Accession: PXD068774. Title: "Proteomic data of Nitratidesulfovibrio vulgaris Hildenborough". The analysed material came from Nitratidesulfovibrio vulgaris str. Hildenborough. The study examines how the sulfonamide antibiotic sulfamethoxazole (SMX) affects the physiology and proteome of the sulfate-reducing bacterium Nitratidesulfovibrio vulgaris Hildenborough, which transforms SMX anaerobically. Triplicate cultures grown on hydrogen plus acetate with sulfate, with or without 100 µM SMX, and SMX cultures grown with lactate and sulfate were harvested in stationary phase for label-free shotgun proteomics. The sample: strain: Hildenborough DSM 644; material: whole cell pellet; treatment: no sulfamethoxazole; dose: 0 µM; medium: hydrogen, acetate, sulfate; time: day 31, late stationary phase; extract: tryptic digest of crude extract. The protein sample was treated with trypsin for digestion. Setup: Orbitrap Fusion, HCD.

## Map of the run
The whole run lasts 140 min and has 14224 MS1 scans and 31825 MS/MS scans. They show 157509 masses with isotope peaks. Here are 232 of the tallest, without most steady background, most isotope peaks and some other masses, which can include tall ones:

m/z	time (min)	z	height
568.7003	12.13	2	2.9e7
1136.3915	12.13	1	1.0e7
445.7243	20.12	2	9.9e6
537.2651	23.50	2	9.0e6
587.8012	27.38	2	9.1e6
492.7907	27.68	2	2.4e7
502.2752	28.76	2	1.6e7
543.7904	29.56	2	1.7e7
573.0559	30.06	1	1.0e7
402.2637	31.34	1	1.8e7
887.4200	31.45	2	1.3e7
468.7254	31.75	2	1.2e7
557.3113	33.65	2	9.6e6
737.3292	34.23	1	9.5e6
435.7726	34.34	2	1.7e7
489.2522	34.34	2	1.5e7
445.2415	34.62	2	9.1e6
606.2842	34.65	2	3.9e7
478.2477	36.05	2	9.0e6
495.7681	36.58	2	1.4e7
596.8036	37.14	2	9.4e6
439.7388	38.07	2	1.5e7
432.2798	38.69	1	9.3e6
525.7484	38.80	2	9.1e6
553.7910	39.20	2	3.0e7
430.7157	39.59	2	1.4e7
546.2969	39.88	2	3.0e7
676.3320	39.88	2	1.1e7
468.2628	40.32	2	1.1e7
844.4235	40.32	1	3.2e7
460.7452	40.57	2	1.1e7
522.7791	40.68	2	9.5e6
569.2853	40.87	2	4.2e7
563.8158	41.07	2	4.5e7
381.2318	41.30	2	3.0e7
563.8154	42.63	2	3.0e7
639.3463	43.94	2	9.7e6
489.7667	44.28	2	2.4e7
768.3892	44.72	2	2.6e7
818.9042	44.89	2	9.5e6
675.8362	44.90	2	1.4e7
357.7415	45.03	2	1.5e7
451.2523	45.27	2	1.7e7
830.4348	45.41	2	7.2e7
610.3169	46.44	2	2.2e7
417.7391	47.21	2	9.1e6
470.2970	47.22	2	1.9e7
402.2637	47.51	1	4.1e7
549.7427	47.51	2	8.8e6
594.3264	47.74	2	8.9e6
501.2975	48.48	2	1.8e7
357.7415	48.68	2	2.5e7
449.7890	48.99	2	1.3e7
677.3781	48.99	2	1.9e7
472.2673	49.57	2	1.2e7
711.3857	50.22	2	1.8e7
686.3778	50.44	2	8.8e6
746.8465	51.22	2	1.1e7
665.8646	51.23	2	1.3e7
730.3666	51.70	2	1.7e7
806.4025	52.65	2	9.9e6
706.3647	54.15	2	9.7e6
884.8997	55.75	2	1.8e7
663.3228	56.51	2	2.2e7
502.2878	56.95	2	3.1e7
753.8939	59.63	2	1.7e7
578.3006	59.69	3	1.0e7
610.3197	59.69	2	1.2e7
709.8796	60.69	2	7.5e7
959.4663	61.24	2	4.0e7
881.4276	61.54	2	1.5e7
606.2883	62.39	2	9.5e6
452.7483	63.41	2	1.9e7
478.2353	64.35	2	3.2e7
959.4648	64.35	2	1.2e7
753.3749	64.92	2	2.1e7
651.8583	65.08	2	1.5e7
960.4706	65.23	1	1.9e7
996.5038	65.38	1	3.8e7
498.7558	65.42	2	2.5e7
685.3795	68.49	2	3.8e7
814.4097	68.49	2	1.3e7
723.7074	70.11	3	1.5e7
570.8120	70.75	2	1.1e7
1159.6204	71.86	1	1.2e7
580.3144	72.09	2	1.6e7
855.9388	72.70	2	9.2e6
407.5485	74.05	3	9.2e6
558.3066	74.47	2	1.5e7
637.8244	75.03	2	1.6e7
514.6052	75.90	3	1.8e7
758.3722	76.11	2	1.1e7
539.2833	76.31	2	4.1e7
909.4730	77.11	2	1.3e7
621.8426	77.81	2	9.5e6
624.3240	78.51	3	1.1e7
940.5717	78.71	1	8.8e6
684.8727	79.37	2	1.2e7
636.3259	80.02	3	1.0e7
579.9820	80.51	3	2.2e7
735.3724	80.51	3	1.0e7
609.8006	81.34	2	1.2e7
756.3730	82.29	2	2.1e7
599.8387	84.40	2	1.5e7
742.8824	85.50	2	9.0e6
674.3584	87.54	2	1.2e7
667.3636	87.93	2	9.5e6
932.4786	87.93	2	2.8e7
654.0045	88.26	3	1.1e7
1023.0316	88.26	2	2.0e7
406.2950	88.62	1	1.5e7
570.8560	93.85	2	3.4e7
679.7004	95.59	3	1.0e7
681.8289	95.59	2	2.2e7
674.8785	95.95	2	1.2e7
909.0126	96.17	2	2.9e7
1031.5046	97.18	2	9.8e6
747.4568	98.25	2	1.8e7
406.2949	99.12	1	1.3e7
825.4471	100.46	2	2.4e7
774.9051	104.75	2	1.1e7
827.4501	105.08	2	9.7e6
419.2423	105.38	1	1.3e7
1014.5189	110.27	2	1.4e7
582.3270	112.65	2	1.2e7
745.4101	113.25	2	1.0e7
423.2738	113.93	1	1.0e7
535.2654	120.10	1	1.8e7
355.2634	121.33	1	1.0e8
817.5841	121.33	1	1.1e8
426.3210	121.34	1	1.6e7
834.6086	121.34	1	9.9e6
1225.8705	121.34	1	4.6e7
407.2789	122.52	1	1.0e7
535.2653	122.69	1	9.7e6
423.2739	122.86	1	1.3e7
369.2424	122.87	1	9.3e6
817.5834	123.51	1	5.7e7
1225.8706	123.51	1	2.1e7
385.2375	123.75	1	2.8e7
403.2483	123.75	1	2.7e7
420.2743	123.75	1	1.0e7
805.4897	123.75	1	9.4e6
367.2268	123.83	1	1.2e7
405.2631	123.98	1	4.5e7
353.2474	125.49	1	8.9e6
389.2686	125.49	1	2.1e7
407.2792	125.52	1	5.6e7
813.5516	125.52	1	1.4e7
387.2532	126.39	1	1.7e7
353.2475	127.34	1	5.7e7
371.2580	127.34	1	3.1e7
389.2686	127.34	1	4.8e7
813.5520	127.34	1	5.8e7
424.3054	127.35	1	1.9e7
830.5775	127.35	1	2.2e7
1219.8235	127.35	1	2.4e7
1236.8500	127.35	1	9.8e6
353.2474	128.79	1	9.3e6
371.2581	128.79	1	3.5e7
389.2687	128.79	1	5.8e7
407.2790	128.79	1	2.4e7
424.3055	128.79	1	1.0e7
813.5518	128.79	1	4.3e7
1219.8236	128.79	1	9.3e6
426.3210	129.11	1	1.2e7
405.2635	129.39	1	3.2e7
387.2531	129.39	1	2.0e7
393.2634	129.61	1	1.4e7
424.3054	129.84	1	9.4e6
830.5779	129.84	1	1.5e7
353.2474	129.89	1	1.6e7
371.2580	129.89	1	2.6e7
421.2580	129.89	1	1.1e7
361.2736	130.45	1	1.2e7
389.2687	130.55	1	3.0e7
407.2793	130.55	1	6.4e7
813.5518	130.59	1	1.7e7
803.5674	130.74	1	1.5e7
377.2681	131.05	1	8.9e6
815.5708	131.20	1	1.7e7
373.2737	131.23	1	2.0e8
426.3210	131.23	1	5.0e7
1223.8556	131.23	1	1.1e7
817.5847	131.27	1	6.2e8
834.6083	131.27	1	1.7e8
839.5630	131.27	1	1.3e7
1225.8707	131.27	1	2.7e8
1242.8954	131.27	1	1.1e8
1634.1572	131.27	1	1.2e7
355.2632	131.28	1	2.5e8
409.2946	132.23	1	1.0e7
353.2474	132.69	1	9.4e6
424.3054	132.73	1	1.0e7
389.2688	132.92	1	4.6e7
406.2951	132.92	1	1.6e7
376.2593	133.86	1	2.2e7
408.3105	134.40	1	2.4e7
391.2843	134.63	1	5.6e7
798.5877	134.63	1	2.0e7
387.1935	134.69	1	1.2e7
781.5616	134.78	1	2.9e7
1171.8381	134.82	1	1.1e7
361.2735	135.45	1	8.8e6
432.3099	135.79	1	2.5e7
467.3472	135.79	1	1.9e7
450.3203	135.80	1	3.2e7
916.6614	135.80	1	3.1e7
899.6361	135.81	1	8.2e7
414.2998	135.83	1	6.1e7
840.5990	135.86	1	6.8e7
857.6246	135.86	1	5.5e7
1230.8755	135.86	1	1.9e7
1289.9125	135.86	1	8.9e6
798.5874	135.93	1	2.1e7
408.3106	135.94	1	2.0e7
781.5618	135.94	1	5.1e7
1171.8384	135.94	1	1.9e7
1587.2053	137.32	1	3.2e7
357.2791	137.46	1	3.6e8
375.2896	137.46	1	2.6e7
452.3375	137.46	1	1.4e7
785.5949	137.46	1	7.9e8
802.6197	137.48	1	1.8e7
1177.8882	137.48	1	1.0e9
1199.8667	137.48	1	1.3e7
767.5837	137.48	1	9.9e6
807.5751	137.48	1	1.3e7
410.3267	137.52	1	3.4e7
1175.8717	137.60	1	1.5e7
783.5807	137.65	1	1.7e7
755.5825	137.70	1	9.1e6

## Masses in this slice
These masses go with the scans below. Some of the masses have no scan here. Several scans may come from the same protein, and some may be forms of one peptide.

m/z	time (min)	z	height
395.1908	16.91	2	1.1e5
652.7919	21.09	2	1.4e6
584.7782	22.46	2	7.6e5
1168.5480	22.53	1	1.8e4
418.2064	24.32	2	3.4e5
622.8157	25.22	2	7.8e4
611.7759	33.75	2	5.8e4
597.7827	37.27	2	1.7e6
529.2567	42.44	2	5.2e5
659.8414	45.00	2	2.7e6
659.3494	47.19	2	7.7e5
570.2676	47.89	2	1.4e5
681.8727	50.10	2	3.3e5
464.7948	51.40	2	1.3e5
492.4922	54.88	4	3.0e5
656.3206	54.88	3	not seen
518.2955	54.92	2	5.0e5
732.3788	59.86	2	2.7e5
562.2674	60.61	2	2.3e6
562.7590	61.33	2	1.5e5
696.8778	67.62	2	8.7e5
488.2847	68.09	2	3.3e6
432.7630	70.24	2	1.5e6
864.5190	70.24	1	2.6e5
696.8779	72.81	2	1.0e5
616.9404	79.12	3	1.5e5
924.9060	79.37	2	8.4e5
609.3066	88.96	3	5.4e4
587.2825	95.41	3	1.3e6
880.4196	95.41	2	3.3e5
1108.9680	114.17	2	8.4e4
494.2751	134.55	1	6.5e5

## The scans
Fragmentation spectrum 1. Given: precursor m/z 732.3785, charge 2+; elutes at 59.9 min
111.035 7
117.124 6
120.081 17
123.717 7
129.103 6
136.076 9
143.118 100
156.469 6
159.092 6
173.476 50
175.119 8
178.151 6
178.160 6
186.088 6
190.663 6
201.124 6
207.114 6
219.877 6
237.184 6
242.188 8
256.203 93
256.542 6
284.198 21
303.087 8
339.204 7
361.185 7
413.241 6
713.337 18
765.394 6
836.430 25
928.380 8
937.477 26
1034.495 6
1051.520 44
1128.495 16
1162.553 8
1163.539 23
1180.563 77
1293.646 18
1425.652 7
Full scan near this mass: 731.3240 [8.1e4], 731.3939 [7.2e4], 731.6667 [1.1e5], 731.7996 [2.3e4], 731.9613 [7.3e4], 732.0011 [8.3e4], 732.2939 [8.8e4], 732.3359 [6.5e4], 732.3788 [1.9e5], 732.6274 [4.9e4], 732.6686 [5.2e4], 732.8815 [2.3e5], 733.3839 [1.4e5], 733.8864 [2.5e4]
Suggested sequence: IGIEVPGDM(ox)VVYR
Confidence: doubtful, 30%
Competing matches: -
Source protein: Translational regulator CsrA (csrA, Q72EP8), if the peptide is right
Explained peaks: y1+ at 175.119 | y9+ at 1051.520 | y10+ at 1180.563 | y11+ at 1293.646 | b3+ at 284.198 | b4+ at 413.241 | y9-NH3+ at 1034.495 | y10-H2O+ at 1162.553 | y10-NH3+ at 1163.539 | a2+ at 143.118 | a3+ at 256.203 | imm. Y at 136.076

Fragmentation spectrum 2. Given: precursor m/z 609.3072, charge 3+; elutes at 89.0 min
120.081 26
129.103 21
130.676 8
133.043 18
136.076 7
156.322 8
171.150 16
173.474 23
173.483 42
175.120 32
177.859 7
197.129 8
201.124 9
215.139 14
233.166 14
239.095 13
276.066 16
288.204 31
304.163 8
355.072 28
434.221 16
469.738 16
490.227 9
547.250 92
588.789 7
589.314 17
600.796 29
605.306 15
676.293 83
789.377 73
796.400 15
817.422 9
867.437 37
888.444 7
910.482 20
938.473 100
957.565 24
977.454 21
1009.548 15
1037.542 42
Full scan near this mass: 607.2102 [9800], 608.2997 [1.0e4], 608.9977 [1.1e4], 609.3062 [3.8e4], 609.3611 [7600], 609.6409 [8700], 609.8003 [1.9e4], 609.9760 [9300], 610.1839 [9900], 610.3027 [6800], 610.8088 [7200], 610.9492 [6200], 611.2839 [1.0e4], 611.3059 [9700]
Suggested sequence: ANPREDLAAVLEGGEER
Confidence: confident, 99%
Competing matches: -
Source protein: 1-acyl-sn-glycerol-3-phosphate acyltransferase, putative (DVU_1688, Q72BE8)
Explained peaks: y1+ at 175.120 | y2+ at 304.163 | y4+ at 490.227 | y5+ at 547.250 | y6+ at 676.293 | y7+ at 789.377 | y8+ at 888.444 | b7+ at 796.400 | b8+ at 867.437 | b8++ at 434.221 | b9+ at 938.473 | b9++ at 469.738 | b10+ at 1037.542 | a9+ at 910.482 | a10+ at 1009.548

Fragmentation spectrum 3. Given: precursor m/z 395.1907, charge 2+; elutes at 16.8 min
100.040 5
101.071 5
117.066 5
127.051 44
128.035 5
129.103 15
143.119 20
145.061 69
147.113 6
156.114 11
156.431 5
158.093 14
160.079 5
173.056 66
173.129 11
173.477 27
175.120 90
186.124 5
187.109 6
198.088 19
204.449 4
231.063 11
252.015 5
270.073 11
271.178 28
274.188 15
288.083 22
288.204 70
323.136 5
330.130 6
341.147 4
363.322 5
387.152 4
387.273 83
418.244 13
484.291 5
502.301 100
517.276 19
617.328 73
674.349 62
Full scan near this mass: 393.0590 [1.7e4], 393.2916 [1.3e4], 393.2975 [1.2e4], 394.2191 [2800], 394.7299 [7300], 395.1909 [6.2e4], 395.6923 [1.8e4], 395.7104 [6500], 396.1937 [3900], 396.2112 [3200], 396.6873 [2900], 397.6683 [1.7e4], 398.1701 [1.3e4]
Suggested sequence: N(deam)GDDVIR
Confidence: confident, 99%
Competing matches: -
Source protein: Glutamine synthetase, type I (glnA, Q725N2)
Explained peaks: y1+ at 175.120 | y2+ at 288.204 | y3+ at 387.273 | y4+ at 502.301 | y5+ at 617.328 | y6+ at 674.349 | b2+ at 173.056 | b3+ at 288.083 | y1-NH3+ at 158.093 | y2-NH3+ at 271.178 | y4-H2O+ at 484.291 | b3-H2O+ at 270.073 | a2+ at 145.061 | internal DD at 231.063 | internal DDV at 330.130 | internal GDDV at 387.152

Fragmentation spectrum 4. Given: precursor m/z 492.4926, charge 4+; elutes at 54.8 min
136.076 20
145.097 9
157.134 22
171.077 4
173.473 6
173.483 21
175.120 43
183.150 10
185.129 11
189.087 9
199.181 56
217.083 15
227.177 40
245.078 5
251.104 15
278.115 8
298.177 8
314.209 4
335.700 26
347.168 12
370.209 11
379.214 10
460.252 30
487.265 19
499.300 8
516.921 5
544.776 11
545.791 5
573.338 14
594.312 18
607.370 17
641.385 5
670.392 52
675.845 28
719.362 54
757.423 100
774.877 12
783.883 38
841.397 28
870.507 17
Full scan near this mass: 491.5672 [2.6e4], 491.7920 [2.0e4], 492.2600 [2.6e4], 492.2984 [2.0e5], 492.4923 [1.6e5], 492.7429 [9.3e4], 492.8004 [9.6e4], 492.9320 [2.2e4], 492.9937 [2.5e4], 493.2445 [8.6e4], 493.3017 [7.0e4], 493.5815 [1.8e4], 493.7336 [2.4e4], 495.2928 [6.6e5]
Suggested sequence: IATDESYVDREGNKVDR
Confidence: confident, 99%
Competing matches: -
Source protein: Single-stranded DNA-binding protein (ssb, Q729X5)
Explained peaks: y1+ at 175.120 | y8++ at 487.265 | y9++ at 544.776 | y10++ at 594.312 | y11++ at 675.845 | y12++ at 719.362 | y13++ at 783.883 | y14++ at 841.397 | b2+ at 185.129 | y4-H2O+ at 499.300 | y13-H2O++ at 774.877 | a2+ at 157.134 | imm. Y at 136.076
Apparently also in the isolation window: ILSPIIGDR (2+), giving b2+ at 227.177 | b3+ at 314.209 | y3+ at 347.168 | y4+ at 460.252 | y5+ at 573.338 | y6+ at 670.392 | y7+ at 757.423 | y8+ at 870.507

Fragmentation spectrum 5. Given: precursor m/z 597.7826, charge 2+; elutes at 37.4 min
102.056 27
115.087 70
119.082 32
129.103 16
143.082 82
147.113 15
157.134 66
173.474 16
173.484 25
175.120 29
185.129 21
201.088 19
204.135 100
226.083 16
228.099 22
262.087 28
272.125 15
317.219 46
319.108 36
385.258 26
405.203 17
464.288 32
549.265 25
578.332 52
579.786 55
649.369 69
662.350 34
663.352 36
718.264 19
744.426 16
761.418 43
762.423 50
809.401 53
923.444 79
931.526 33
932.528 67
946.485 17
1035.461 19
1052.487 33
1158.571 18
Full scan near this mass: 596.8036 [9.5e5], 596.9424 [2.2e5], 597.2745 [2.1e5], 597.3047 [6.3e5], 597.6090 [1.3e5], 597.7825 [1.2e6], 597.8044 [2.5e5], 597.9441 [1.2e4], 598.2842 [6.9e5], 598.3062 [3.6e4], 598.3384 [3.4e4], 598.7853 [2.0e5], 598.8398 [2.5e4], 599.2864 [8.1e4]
Suggested sequence: AAENC(cam)ANFLGK
Confidence: confident, 99%
Competing matches: -
Source protein: Single-stranded DNA-binding protein (ssb, Q729X5)
Explained peaks: y1+ at 147.113 | y2+ at 204.135 | y3+ at 317.219 | y4+ at 464.288 | y5+ at 578.332 | y6+ at 649.369 | y7+ at 809.401 | y7++ at 405.203 | y8+ at 923.444 | y9+ at 1052.487 | b2+ at 143.082 | b3+ at 272.125 | y1-H2O+ at 129.103 | y9-NH3+ at 1035.461 | a2+ at 115.087 | internal AE at 201.088 | imm. E at 102.056
Apparently also in the isolation window: TC(cam)GIVLATSDR (2+), giving y1+ at 175.120 | b2+ at 262.087 | b3+ at 319.108 | y5+ at 549.265 | y6+ at 662.350 | y7+ at 761.418 | y9+ at 931.526

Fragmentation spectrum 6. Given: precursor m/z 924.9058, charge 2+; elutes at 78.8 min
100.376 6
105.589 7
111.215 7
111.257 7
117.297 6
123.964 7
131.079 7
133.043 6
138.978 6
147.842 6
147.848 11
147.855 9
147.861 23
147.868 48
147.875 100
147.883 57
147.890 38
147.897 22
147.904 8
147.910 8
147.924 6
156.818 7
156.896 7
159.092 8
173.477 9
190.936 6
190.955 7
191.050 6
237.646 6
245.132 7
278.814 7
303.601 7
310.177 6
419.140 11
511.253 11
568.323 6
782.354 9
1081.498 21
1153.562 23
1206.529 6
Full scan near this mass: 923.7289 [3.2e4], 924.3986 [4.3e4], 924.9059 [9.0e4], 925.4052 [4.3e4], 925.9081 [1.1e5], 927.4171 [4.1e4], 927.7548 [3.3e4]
Suggested sequence: EFC(cam)C(cam)VTNQWINSYK
Confidence: tentative, 60%
Competing matches: -
Source protein: Glutamine synthetase, type I (glnA, Q725N2), if the peptide is right
Explained peaks: y2+ at 310.177 | y4+ at 511.253 | y9+ at 1153.562 | b3-H2O+ at 419.140 | imm. C(cam) at 133.043 | imm. W at 159.092

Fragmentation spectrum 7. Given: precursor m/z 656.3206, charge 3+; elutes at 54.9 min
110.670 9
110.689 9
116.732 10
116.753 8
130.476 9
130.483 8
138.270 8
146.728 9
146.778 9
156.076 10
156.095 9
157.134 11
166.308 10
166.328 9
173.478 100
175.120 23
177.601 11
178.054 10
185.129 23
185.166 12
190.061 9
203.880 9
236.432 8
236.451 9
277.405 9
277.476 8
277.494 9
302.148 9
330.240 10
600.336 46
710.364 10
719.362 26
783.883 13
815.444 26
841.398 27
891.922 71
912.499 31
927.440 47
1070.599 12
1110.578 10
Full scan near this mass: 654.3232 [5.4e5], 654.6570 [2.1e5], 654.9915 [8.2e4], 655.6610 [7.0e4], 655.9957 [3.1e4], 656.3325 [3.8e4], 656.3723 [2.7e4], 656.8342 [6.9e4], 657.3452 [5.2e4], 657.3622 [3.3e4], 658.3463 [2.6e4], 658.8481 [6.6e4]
The same neutral mass as scan 4, in a different charge state and at about the same time. Recurring here: that scan's b2+, y1+, y12++, y13++ and y14++.
Suggested sequence: IATDESYVDREGNKVDR
Confidence: fairly confident, 90%
Competing matches: -
Source protein: Single-stranded DNA-binding protein (ssb, Q729X5)
Explained peaks: y1+ at 175.120 | y12++ at 719.362 | y13++ at 783.883 | y14++ at 841.398 | y15++ at 891.922 | y16++ at 927.440 | b2+ at 185.129 | a2+ at 157.134

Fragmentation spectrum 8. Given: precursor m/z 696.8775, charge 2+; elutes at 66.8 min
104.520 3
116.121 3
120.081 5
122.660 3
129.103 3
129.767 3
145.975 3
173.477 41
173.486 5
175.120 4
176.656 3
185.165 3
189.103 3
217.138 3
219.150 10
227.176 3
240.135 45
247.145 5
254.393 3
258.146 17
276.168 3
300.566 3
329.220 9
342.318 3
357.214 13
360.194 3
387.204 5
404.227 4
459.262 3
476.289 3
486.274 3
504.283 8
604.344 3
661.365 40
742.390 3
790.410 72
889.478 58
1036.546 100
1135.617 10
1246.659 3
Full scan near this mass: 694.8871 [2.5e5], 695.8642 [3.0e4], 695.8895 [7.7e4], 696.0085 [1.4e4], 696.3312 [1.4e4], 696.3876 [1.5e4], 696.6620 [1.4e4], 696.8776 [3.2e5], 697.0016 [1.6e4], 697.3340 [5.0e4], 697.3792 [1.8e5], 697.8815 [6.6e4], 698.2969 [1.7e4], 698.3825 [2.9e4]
Suggested sequence: GSLVFVEGSLQTR
Confidence: confident, 99%
Competing matches: -
Source protein: Single-stranded DNA-binding protein (ssb, Q729X5)
Explained peaks: y1+ at 175.120 | y2+ at 276.168 | y3+ at 404.227 | y5+ at 604.344 | y6+ at 661.365 | y7+ at 790.410 | y8+ at 889.478 | y9+ at 1036.546 | y10+ at 1135.617 | b3+ at 258.146 | b4+ at 357.214 | b5+ at 504.283 | y3-NH3+ at 387.204 | b3-H2O+ at 240.135 | b5-H2O+ at 486.274 | a4+ at 329.220 | a5+ at 476.289 | internal VF-CO at 219.150 | internal VF at 247.145 | imm. F at 120.081

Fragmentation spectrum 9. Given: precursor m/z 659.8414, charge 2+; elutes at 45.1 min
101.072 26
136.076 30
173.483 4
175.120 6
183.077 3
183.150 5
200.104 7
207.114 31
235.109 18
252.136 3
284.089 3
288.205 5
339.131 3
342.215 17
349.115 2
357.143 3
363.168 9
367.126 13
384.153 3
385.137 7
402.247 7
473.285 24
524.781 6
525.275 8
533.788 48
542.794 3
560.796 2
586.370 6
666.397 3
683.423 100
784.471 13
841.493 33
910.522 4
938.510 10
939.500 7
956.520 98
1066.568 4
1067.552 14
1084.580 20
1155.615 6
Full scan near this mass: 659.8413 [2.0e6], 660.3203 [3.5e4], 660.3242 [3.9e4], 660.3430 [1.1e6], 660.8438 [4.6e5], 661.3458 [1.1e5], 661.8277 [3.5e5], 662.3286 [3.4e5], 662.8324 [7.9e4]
Suggested sequence: YAQN(deam)GTPIANLR
Confidence: confident, 99%
Competing matches: -
Source protein: Single-stranded DNA-binding protein (ssb, Q729X5)
Explained peaks: y1+ at 175.120 | y2+ at 288.205 | y3+ at 402.247 | y4+ at 473.285 | y5+ at 586.370 | y6+ at 683.423 | y6++ at 342.215 | y7+ at 784.471 | y8+ at 841.493 | y9+ at 956.520 | y10+ at 1084.580 | y10++ at 542.794 | y11+ at 1155.615 | b2+ at 235.109 | b3+ at 363.168 | y6-NH3+ at 666.397 | y9-H2O+ at 938.510 | y9-NH3+ at 939.500 | y10-H2O+ at 1066.568 | y10-NH3+ at 1067.552 | y10-H2O++ at 533.788 | a2+ at 207.114 | internal AQ at 200.104 | imm. Q at 101.072 | imm. Y at 136.076

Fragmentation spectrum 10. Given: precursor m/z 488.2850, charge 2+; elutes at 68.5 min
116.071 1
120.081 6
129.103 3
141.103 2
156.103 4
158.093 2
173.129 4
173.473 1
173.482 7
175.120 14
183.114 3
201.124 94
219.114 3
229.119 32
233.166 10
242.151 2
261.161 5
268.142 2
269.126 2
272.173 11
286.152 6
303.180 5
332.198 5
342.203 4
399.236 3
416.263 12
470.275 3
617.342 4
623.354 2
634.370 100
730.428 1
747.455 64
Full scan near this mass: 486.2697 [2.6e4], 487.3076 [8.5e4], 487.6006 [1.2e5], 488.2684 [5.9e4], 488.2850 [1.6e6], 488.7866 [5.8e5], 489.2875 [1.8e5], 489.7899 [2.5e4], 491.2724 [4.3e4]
Suggested sequence: DIIFALQR
Confidence: leaning, 75%
Competing matches: -
Source protein: Glutamine synthetase, type I (glnA, Q725N2), if the peptide is right
Explained peaks: y1+ at 175.120 | y2+ at 303.180 | y3+ at 416.263 | y5+ at 634.370 | y6+ at 747.455 | b2+ at 229.119 | b3+ at 342.203 | y1-NH3+ at 158.093 | y2-NH3+ at 286.152 | y3-NH3+ at 399.236 | y4-NH3+ at 470.275 | y5-NH3+ at 617.342 | y6-NH3+ at 730.428 | a2+ at 201.124 | internal FA at 219.114 | internal IF-CO at 233.166 | internal LQ at 242.151 | internal IF at 261.161 | internal IFA at 332.198 | imm. F at 120.081

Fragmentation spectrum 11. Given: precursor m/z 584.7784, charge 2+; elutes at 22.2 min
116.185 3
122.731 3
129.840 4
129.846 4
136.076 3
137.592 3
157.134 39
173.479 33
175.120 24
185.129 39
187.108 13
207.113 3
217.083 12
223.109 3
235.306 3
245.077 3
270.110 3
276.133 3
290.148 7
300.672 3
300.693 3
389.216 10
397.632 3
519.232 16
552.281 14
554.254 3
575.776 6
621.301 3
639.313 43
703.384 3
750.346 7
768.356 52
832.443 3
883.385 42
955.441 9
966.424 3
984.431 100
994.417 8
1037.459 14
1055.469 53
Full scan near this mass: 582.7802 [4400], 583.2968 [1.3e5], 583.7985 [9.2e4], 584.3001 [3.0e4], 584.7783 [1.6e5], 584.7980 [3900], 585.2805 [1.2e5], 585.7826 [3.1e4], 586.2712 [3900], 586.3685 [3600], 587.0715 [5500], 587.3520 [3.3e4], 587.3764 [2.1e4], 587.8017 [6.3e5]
Suggested sequence: IATDESYVDR
Confidence: confident, 99%
Competing matches: -
Source protein: Single-stranded DNA-binding protein (ssb, Q729X5)
Explained peaks: y1+ at 175.120 | y2+ at 290.148 | y3+ at 389.216 | y4+ at 552.281 | y5+ at 639.313 | y6+ at 768.356 | y7+ at 883.385 | y8+ at 984.431 | y9+ at 1055.469 | b2+ at 185.129 | y5-H2O+ at 621.301 | y6-H2O+ at 750.346 | y8-H2O+ at 966.424 | y9-H2O+ at 1037.459 | y9-H2O++ at 519.232 | a2+ at 157.134 | precursor-H2O++ at 575.776 | internal TD at 217.083 | internal DE at 245.077 | imm. Y at 136.076

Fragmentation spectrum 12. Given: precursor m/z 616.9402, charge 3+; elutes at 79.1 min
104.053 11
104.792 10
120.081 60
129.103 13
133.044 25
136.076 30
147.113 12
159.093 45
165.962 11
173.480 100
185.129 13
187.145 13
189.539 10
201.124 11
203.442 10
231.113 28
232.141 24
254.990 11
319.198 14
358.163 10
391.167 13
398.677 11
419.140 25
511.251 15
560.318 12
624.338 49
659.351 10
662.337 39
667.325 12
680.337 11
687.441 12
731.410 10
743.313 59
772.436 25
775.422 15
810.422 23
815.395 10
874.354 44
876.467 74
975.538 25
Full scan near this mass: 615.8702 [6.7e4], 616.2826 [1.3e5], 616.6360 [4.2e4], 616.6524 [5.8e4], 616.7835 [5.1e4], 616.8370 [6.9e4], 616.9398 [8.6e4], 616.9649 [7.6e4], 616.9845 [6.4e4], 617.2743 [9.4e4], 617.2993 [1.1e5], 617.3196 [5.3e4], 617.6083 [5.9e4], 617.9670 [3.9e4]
Suggested sequence: EFC(cam)C(cam)VTNQWINSYK
Confidence: fairly confident, 90%
Competing matches: -
Source protein: Glutamine synthetase, type I (glnA, Q725N2)
Explained peaks: y1+ at 147.113 | y4+ at 511.251 | y5+ at 624.338 | y6+ at 810.422 | y1-H2O+ at 129.103 | b3-H2O+ at 419.140 | imm. F at 120.081 | imm. C(cam) at 133.044 | imm. Y at 136.076 | imm. W at 159.093

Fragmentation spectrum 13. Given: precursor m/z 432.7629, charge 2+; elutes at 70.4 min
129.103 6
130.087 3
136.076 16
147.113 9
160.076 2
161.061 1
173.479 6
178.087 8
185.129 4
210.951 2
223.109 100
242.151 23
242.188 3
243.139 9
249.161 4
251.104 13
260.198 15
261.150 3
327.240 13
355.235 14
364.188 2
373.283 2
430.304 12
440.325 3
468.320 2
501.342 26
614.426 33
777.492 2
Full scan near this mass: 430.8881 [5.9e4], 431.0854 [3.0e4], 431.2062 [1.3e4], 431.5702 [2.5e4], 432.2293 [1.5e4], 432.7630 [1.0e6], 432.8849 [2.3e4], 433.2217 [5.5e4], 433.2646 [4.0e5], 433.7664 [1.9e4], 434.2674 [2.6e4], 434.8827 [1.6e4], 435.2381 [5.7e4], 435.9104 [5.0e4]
Suggested sequence: SYIAGLLK
Confidence: confident, 99%
Competing matches: -
Source protein: Glutamine synthetase, type I (glnA, Q725N2)
Explained peaks: y1+ at 147.113 | y2+ at 260.198 | y3+ at 373.283 | y4+ at 430.304 | y5+ at 501.342 | y6+ at 614.426 | y7+ at 777.492 | b2+ at 251.104 | b3+ at 364.188 | y1-H2O+ at 129.103 | y1-NH3+ at 130.087 | y2-H2O+ at 242.188 | a2+ at 223.109 | internal IA at 185.129 | internal IAG at 242.151 | internal IAGL at 355.235 | imm. Y at 136.076

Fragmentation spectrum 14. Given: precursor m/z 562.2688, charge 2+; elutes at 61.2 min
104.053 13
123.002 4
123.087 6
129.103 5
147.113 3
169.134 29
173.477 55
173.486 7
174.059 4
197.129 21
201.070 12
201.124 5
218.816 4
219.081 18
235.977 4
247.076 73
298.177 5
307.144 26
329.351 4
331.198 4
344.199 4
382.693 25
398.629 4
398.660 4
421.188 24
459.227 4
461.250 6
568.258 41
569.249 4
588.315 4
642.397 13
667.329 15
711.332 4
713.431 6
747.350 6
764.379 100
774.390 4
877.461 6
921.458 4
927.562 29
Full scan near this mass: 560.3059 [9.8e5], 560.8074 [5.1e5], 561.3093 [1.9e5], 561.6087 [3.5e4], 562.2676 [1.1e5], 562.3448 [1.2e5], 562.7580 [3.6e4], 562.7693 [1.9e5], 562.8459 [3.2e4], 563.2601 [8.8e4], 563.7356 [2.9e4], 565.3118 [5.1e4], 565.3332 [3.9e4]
Suggested sequence: MDIPVFNC(cam)K
Confidence: confident, 99%
Competing matches: -
Source protein: Glutamine synthetase, type I (glnA, Q725N2)
Explained peaks: y1+ at 147.113 | y2+ at 307.144 | y3+ at 421.188 | y4+ at 568.258 | y5+ at 667.329 | y6+ at 764.379 | y6++ at 382.693 | y7+ at 877.461 | b2+ at 247.076 | y1-H2O+ at 129.103 | y6-NH3+ at 747.350 | a2+ at 219.081 | internal PV-CO at 169.134 | internal PV at 197.129 | internal PVF at 344.199 | imm. M at 104.053

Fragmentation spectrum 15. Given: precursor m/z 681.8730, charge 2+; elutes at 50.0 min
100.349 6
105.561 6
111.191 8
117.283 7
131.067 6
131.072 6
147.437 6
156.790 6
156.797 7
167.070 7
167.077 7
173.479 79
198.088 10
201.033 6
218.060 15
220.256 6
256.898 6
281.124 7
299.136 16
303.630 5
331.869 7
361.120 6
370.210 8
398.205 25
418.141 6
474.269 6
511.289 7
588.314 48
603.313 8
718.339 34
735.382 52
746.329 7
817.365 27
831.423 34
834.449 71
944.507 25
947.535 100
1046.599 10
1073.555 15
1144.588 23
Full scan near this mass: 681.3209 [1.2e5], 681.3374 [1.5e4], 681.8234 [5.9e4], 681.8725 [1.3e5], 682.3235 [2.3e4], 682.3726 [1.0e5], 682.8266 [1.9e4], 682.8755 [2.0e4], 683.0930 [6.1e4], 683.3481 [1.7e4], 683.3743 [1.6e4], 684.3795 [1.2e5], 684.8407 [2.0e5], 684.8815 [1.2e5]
Suggested sequence: AGTSVIVFPQSTR
Confidence: fairly confident, 90%
Competing matches: -
Source protein: 1-acyl-sn-glycerol-3-phosphate acyltransferase, putative (DVU_1688, Q72BE8)
Explained peaks: y5+ at 588.314 | y6+ at 735.382 | y7+ at 834.449 | y8+ at 947.535 | y8++ at 474.269 | y9+ at 1046.599 | b4-H2O+ at 299.136 | b5-H2O+ at 398.205 | b6-H2O+ at 511.289
Apparently also in the isolation window: GC(cam)AELIDEGELR (2+), giving b2+ at 218.060 | b4+ at 418.141 | y5+ at 603.313 | y6+ at 718.339 | y7+ at 831.423 | y8+ at 944.507 | y9+ at 1073.555 | y10+ at 1144.588

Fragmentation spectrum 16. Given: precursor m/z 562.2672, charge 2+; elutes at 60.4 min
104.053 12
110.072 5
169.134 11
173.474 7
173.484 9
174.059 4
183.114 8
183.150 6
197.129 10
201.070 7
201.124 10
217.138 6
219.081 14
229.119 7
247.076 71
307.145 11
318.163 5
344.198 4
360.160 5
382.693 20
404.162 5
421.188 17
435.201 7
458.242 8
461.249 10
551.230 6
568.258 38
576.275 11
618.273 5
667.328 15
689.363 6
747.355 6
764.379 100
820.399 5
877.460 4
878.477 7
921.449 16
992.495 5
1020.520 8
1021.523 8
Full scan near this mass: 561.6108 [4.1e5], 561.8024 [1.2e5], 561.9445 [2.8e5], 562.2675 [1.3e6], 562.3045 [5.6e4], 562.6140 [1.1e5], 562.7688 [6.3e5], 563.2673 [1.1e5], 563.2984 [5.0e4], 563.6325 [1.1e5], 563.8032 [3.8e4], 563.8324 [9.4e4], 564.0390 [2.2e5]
Same precursor as scan 14. Recurring here: scan 14's b2+, y2+, y3+, y4+, y5+, y6+, y6++ and y7+.
Suggested sequence: MDIPVFNC(cam)K
Confidence: confident, 99%
Competing matches: -
Source protein: Glutamine synthetase, type I (glnA, Q725N2)
Explained peaks: y2+ at 307.145 | y3+ at 421.188 | y4+ at 568.258 | y5+ at 667.328 | y6+ at 764.379 | y6++ at 382.693 | y7+ at 877.460 | y8+ at 992.495 | b2+ at 247.076 | b3+ at 360.160 | y3-NH3+ at 404.162 | y4-NH3+ at 551.230 | y6-NH3+ at 747.355 | a2+ at 219.081 | internal PV-CO at 169.134 | internal PV at 197.129 | internal PVF at 344.198 | internal PVFN at 458.242 | internal PVFNC(cam) at 618.273 | imm. M at 104.053
Apparently also in the isolation window: LDPEAHVTMIDQASR (3+), giving b2+ at 229.119 | y4+ at 461.249 | y5+ at 576.275 | y6+ at 689.363 | y7+ at 820.399 | y8+ at 921.449 | y9+ at 1020.520

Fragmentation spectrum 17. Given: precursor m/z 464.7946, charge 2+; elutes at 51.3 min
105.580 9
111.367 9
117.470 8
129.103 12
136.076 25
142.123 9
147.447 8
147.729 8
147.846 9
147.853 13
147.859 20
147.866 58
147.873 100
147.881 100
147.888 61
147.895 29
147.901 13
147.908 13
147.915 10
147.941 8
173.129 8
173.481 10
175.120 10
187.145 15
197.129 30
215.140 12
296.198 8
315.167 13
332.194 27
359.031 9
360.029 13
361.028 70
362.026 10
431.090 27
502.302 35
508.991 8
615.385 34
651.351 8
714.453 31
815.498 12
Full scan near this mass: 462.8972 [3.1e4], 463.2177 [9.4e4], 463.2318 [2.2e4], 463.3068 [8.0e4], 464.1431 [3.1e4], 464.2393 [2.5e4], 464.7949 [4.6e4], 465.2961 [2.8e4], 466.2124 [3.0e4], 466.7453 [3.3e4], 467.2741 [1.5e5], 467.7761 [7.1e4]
Suggested sequence: ITVLGIQGK
Confidence: confident, 99%
Competing matches: -
Source protein: Translational regulator CsrA (csrA, Q72EP8)
Explained peaks: y3+ at 332.194 | y5+ at 502.302 | y6+ at 615.385 | y7+ at 714.453 | y8+ at 815.498 | b2+ at 215.140 | y1-H2O+ at 129.103 | y3-NH3+ at 315.167 | b2-H2O+ at 197.129 | b3-H2O+ at 296.198 | a2+ at 187.145

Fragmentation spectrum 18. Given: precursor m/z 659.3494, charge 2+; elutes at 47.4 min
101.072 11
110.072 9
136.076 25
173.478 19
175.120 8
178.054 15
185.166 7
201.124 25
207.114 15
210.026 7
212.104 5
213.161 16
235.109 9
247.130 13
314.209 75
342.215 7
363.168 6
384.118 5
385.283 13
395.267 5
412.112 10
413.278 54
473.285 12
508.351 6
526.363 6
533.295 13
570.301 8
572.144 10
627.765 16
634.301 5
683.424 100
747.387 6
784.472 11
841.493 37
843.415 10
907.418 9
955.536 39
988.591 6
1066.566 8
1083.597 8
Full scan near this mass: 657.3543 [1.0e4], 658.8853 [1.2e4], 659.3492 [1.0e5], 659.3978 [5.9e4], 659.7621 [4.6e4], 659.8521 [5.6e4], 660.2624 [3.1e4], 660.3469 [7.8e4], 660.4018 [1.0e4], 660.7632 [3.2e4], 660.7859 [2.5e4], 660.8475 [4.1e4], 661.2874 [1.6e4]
Against scan 9, this peptide measures about 0.98 Da lighter. Shared peaks include that scan's b2+, b3+, y1+, y4+, y6+, y6++, y7+ and y8+. Shifted by that mass: scan 9's y9+ to 955.536, y10+ to 1083.597.
Suggested sequence: YAQNGTPIANLR
Confidence: confident, 99%
Competing matches: -
Source protein: Single-stranded DNA-binding protein (ssb, Q729X5)
Explained peaks: y1+ at 175.120 | y4+ at 473.285 | y6+ at 683.424 | y6++ at 342.215 | y7+ at 784.472 | y8+ at 841.493 | y9+ at 955.536 | y10+ at 1083.597 | b2+ at 235.109 | b3+ at 363.168 | y10-NH3+ at 1066.566 | y10-H2O++ at 533.295 | a2+ at 207.114 | imm. Q at 101.072 | imm. Y at 136.076

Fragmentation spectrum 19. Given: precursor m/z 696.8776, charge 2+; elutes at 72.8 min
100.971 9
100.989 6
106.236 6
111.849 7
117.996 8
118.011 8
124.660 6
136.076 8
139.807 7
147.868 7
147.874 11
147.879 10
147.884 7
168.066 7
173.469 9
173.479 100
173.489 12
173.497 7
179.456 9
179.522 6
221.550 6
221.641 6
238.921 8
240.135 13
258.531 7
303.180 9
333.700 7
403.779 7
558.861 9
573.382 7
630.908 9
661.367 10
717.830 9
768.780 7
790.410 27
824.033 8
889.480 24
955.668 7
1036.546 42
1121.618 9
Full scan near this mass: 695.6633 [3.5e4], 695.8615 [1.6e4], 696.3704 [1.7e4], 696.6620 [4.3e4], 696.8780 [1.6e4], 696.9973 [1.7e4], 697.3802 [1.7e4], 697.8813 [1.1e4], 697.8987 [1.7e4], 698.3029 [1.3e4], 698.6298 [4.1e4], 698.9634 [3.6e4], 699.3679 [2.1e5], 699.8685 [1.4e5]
The same precursor as scan 8, but 6 min later. Recurring here: that scan's y6+, y7+, y8+ and y9+.
Suggested sequence: GSLVFVEGSLQTR
Confidence: fairly confident, 90%
Competing matches: -
Source protein: Single-stranded DNA-binding protein (ssb, Q729X5)
Explained peaks: y6+ at 661.367 | y7+ at 790.410 | y8+ at 889.480 | y9+ at 1036.546 | b3-H2O+ at 240.135

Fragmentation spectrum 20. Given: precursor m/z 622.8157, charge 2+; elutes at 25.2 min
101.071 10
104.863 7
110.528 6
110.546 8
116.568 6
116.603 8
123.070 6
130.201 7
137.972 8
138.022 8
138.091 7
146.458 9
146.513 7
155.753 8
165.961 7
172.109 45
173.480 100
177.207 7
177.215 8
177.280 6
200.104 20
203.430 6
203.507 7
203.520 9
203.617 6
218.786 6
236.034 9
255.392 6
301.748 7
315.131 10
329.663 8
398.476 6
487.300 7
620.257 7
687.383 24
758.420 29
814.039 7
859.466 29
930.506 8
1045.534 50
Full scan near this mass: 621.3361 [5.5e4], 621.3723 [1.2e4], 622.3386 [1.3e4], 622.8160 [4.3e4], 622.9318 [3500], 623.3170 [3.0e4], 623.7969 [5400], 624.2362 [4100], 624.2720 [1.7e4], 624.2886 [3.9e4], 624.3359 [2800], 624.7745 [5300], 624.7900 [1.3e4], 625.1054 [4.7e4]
Suggested sequence: unassigned

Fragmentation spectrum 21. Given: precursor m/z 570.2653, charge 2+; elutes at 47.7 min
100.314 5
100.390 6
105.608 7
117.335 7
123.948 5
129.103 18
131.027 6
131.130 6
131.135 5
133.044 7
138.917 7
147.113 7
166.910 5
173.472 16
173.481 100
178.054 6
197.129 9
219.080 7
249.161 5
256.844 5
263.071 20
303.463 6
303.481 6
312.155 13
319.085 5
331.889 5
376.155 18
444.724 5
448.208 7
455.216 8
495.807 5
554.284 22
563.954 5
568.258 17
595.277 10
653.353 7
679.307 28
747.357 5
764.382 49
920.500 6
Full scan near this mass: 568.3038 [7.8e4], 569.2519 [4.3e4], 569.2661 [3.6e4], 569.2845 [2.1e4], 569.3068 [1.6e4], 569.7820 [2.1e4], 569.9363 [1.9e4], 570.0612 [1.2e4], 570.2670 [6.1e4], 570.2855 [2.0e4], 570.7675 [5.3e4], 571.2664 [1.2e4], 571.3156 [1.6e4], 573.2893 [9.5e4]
Compared with scan 14, this peptide measures about 15.99 Da heavier. Recurring here: scan 14's y1+, y4+ and y6+. Moved by the same mass: that scan's b2+ to 263.071.
Suggested sequence: M(ox)DIPVFNC(cam)K
Confidence: confident, 99%
Competing matches: -
Source protein: Glutamine synthetase, type I (glnA, Q725N2)
Explained peaks: y1+ at 147.113 | y4+ at 568.258 | y6+ at 764.382 | b2+ at 263.071 | b3+ at 376.155 | y1-H2O+ at 129.103 | y6-NH3+ at 747.357 | b3-CH4SO+ at 312.155 | imm. C(cam) at 133.044

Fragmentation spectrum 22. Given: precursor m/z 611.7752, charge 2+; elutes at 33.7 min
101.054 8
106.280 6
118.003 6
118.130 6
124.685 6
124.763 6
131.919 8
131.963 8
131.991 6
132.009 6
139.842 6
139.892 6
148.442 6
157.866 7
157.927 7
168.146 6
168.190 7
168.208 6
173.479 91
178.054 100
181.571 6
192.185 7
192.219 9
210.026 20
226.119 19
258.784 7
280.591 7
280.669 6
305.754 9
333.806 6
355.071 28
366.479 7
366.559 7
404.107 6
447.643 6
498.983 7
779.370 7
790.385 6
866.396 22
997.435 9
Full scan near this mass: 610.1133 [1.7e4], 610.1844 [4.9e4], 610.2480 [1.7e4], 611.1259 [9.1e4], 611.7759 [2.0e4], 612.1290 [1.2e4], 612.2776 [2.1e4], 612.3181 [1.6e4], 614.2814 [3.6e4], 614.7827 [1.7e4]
Suggested sequence: GPAMSLETC(cam)EK
Confidence: fairly confident, 90%
Competing matches: -
Source protein: Nicotinate-nucleotide--dimethylbenzimidazole phosphoribosyltransferase (cobT, Q725Z4)
Explained peaks: y6+ at 779.370 | y7+ at 866.396 | y8+ at 997.435 | b3+ at 226.119

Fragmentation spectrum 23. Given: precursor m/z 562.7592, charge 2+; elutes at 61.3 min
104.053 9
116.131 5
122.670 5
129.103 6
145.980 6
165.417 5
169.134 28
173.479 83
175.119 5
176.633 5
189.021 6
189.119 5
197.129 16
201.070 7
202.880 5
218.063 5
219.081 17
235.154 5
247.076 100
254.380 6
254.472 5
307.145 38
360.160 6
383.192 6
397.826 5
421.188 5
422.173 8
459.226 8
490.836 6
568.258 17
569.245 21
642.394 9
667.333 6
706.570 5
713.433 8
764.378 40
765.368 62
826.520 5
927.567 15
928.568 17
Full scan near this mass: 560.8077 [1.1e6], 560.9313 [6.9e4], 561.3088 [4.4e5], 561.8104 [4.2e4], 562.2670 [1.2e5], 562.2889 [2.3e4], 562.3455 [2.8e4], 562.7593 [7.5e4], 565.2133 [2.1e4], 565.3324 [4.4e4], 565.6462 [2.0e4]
Compared with scan 14, the neutral mass is about 0.98 Da heavier. Recurring here: scan 14's b2+ and y2+. Moved by the same mass, divided by the ion's charge: that scan's y3+ to 422.173, y4+ to 569.245, y6+ to 765.368, y6++ to 383.192.
Suggested sequence: MDIPVFN(deam)C(cam)K
Confidence: fairly confident, 90%
Competing matches: -
Source protein: Glutamine synthetase, type I (glnA, Q725N2)
Explained peaks: y2+ at 307.145 | y3+ at 422.173 | y4+ at 569.245 | y6+ at 765.368 | y6++ at 383.192 | b2+ at 247.076 | b3+ at 360.160 | y1-H2O+ at 129.103 | a2+ at 219.081 | internal PV-CO at 169.134 | internal PV at 197.129 | internal PVFN(deam) at 459.226 | imm. M at 104.053

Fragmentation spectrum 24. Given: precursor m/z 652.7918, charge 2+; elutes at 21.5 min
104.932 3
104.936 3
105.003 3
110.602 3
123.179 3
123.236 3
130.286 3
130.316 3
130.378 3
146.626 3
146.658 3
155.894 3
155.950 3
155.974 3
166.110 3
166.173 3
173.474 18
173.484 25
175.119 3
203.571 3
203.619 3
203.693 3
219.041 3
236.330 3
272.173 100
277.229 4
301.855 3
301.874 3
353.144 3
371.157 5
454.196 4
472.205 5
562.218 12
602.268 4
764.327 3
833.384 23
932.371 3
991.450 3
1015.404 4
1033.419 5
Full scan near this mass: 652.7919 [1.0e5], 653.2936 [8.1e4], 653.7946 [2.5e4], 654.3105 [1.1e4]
Suggested sequence: TPDGTPYEGDPR
Confidence: confident, 99%
Competing matches: -
Source protein: Glutamine synthetase, type I (glnA, Q725N2)
Explained peaks: y1+ at 175.119 | y2+ at 272.173 | y7+ at 833.384 | y9+ at 991.450 | y11++ at 602.268 | b4+ at 371.157 | b5+ at 472.205 | b10+ at 1033.419 | b4-H2O+ at 353.144 | b5-H2O+ at 454.196 | b10-H2O+ at 1015.404 | internal PYEGD at 562.218

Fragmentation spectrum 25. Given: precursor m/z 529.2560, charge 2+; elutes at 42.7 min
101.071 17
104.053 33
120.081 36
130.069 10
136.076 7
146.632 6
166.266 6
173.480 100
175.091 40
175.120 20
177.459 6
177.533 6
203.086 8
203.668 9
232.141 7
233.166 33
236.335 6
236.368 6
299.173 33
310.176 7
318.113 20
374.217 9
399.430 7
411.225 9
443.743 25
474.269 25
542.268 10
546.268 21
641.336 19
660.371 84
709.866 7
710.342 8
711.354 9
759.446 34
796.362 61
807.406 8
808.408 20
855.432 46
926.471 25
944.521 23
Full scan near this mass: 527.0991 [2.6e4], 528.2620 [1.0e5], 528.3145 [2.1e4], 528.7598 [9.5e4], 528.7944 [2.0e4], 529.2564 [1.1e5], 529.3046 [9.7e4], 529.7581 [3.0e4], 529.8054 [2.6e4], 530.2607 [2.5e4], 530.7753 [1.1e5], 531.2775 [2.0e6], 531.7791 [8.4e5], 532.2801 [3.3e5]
Suggested sequence: MADVVMTYK
Confidence: confident, 99%
Competing matches: -
Source protein: Glutamine synthetase, type I (glnA, Q725N2)
Explained peaks: y2+ at 310.176 | y3+ at 411.225 | y4+ at 542.268 | y5+ at 641.336 | y7+ at 855.432 | y8+ at 926.471 | b2+ at 203.086 | b3+ at 318.113 | a2+ at 175.091 | imm. M at 104.053 | imm. Y at 136.076
Apparently also in the isolation window: LGQVSVIEGR (2+), giving y1+ at 175.120 | y2+ at 232.141 | b3+ at 299.173 | y4+ at 474.269 | y6+ at 660.371 | y9+ at 944.521

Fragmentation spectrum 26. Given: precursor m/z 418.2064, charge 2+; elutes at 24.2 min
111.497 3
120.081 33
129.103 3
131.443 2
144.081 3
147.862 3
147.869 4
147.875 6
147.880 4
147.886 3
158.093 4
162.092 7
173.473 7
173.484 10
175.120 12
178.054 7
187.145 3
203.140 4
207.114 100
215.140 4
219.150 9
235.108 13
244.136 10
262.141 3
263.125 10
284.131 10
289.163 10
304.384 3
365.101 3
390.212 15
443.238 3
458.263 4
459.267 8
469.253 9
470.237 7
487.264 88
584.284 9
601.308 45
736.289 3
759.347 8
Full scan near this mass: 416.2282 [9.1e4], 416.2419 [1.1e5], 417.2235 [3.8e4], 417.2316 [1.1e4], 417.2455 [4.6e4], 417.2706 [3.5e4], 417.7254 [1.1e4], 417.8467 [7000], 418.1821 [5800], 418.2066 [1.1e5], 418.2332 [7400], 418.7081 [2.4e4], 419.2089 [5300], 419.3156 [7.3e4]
Suggested sequence: SFNPTGGR
Confidence: confident, 99%
Competing matches: -
Source protein: Single-stranded DNA-binding protein (ssb, Q729X5)
Explained peaks: y1+ at 175.120 | y3+ at 289.163 | y4+ at 390.212 | y5+ at 487.264 | y5++ at 244.136 | y6+ at 601.308 | b2+ at 235.108 | y1-NH3+ at 158.093 | y5-H2O+ at 469.253 | y5-NH3+ at 470.237 | y6-NH3+ at 584.284 | a2+ at 207.114 | imm. F at 120.081

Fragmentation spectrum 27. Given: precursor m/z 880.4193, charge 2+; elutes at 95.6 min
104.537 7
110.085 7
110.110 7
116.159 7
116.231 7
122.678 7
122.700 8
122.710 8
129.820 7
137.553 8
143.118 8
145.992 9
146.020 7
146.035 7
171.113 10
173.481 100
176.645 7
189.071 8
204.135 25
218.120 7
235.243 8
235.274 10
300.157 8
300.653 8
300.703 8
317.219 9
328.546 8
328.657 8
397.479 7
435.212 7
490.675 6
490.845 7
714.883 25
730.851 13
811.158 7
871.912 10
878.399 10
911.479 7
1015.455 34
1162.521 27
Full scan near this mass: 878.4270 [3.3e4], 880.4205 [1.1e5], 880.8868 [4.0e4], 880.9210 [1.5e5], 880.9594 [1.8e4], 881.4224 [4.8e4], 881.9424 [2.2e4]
Suggested sequence: AVEANIFHMGEEDLGK
Confidence: fairly confident, 90%
Competing matches: -
Source protein: Glutamine synthetase, type I (glnA, Q725N2)
Explained peaks: y2+ at 204.135 | y3+ at 317.219 | y8+ at 878.399 | y9+ at 1015.455 | y10+ at 1162.521 | y13++ at 730.851 | b2+ at 171.113 | b3+ at 300.157 | a2+ at 143.118 | precursor-NH3++ at 871.912

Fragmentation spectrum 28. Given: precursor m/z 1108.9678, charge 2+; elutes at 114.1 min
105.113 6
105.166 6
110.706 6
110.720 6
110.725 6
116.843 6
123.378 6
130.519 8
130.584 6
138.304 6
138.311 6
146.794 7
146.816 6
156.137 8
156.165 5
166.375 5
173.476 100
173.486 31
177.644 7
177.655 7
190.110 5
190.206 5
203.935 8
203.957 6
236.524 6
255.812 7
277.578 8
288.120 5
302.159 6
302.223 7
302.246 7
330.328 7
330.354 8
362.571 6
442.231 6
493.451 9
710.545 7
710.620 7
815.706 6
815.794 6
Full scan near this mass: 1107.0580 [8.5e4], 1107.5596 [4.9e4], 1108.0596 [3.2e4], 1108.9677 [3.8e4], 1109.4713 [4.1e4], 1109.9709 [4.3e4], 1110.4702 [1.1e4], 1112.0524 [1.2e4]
Suggested sequence: AAADIFNDMATFADAGVSEADD
Confidence: tentative, 45%
Competing matches: -
Source protein: Nicotinate-nucleotide--dimethylbenzimidazole phosphoribosyltransferase (cobT, Q725Z4), if the peptide is right
Explained peaks: b5+ at 442.231

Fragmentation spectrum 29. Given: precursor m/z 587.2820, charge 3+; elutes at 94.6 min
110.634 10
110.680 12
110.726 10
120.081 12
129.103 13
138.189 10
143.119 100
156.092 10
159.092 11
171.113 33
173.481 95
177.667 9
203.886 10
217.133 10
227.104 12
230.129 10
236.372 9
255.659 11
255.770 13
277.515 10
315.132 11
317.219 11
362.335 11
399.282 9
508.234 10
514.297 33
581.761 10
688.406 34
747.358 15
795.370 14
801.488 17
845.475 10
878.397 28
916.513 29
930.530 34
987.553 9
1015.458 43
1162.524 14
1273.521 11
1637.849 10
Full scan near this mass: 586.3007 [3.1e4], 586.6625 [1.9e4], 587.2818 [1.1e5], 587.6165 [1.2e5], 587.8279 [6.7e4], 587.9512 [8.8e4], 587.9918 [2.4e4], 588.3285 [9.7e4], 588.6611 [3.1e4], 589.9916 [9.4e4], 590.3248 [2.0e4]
The same neutral mass as scan 27, at another charge. The peaks in common include that scan's b2+, y3+, y8+, y9+ and y10+.
Suggested sequence: AVEANIFHMGEEDLGK
Confidence: fairly confident, 90%
Competing matches: -
Source protein: Glutamine synthetase, type I (glnA, Q725N2)
Explained peaks: y3+ at 317.219 | y7+ at 747.358 | y8+ at 878.397 | y9+ at 1015.458 | y9++ at 508.234 | y10+ at 1162.524 | y10++ at 581.761 | y14++ at 795.370 | b2+ at 171.113 | y1-H2O+ at 129.103 | a2+ at 143.119 | internal EAN at 315.132 | imm. F at 120.081

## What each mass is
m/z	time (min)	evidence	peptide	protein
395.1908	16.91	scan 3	N(deam)GDDVIR	glnA
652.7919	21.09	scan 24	TPDGTPYEGDPR	glnA
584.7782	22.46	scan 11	IATDESYVDR	ssb
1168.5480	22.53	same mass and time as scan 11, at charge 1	IATDESYVDR	ssb
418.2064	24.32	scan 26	SFNPTGGR	ssb
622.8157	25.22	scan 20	unknown	-
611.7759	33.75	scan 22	GPAMSLETC(cam)EK	cobT
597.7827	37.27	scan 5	AAENC(cam)ANFLGK	ssb
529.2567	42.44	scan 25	MADVVMTYK	glnA
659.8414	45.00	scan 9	YAQN(deam)GTPIANLR	ssb
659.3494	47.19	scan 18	YAQNGTPIANLR	ssb
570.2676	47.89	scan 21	M(ox)DIPVFNC(cam)K	glnA
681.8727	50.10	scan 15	AGTSVIVFPQSTR	1-acyl-sn-glycerol-3-phosphate acyltransferase, putative (Q72BE8)
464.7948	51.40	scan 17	ITVLGIQGK	csrA
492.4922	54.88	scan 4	IATDESYVDREGNKVDR	ssb
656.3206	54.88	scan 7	IATDESYVDREGNKVDR	ssb
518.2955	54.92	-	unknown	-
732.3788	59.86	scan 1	IGIEVPGDM(ox)VVYR (only a guess)	csrA, if the peptide is right
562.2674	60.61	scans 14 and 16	MDIPVFNC(cam)K	glnA
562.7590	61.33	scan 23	MDIPVFN(deam)C(cam)K	glnA
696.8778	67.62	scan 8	GSLVFVEGSLQTR	ssb
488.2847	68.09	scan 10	DIIFALQR (uncertain)	glnA, if the peptide is right
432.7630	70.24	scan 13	SYIAGLLK	glnA
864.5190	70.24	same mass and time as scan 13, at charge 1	SYIAGLLK	glnA
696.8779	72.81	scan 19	GSLVFVEGSLQTR	ssb
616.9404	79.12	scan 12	EFC(cam)C(cam)VTNQWINSYK	glnA
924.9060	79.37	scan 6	EFC(cam)C(cam)VTNQWINSYK (uncertain)	glnA, if the peptide is right
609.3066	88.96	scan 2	ANPREDLAAVLEGGEER	1-acyl-sn-glycerol-3-phosphate acyltransferase, putative (Q72BE8)
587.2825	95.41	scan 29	AVEANIFHMGEEDLGK	glnA
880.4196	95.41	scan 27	AVEANIFHMGEEDLGK	glnA
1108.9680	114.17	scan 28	AAADIFNDMATFADAGVSEADD (only a guess)	cobT, if the peptide is right
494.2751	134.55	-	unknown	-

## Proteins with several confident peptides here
- Scans 2 and 15: 2 peptides of 1-acyl-sn-glycerol-3-phosphate acyltransferase, putative (DVU_1688, Q72BE8). These scans cover residues 143-159 and 162-174 of its 269 residues.
- Scans 3, 12, 13, 14, 16, 21, 23, 24, 25, 27 and 29: 7 peptides of Glutamine synthetase, type I (glnA, Q725N2). These scans cover residues 1-16, 103-114, 207-215, 273-280, 284-297 and 370-385 of its 447 residues. Scans 6 and 10 may belong here too.
- Scans 4, 5, 7, 8, 9, 11, 18, 19 and 26: 6 peptides of Single-stranded DNA-binding protein (ssb, Q729X5). These scans cover residues 19-47, 59-82 and 124-131 of its 176 residues.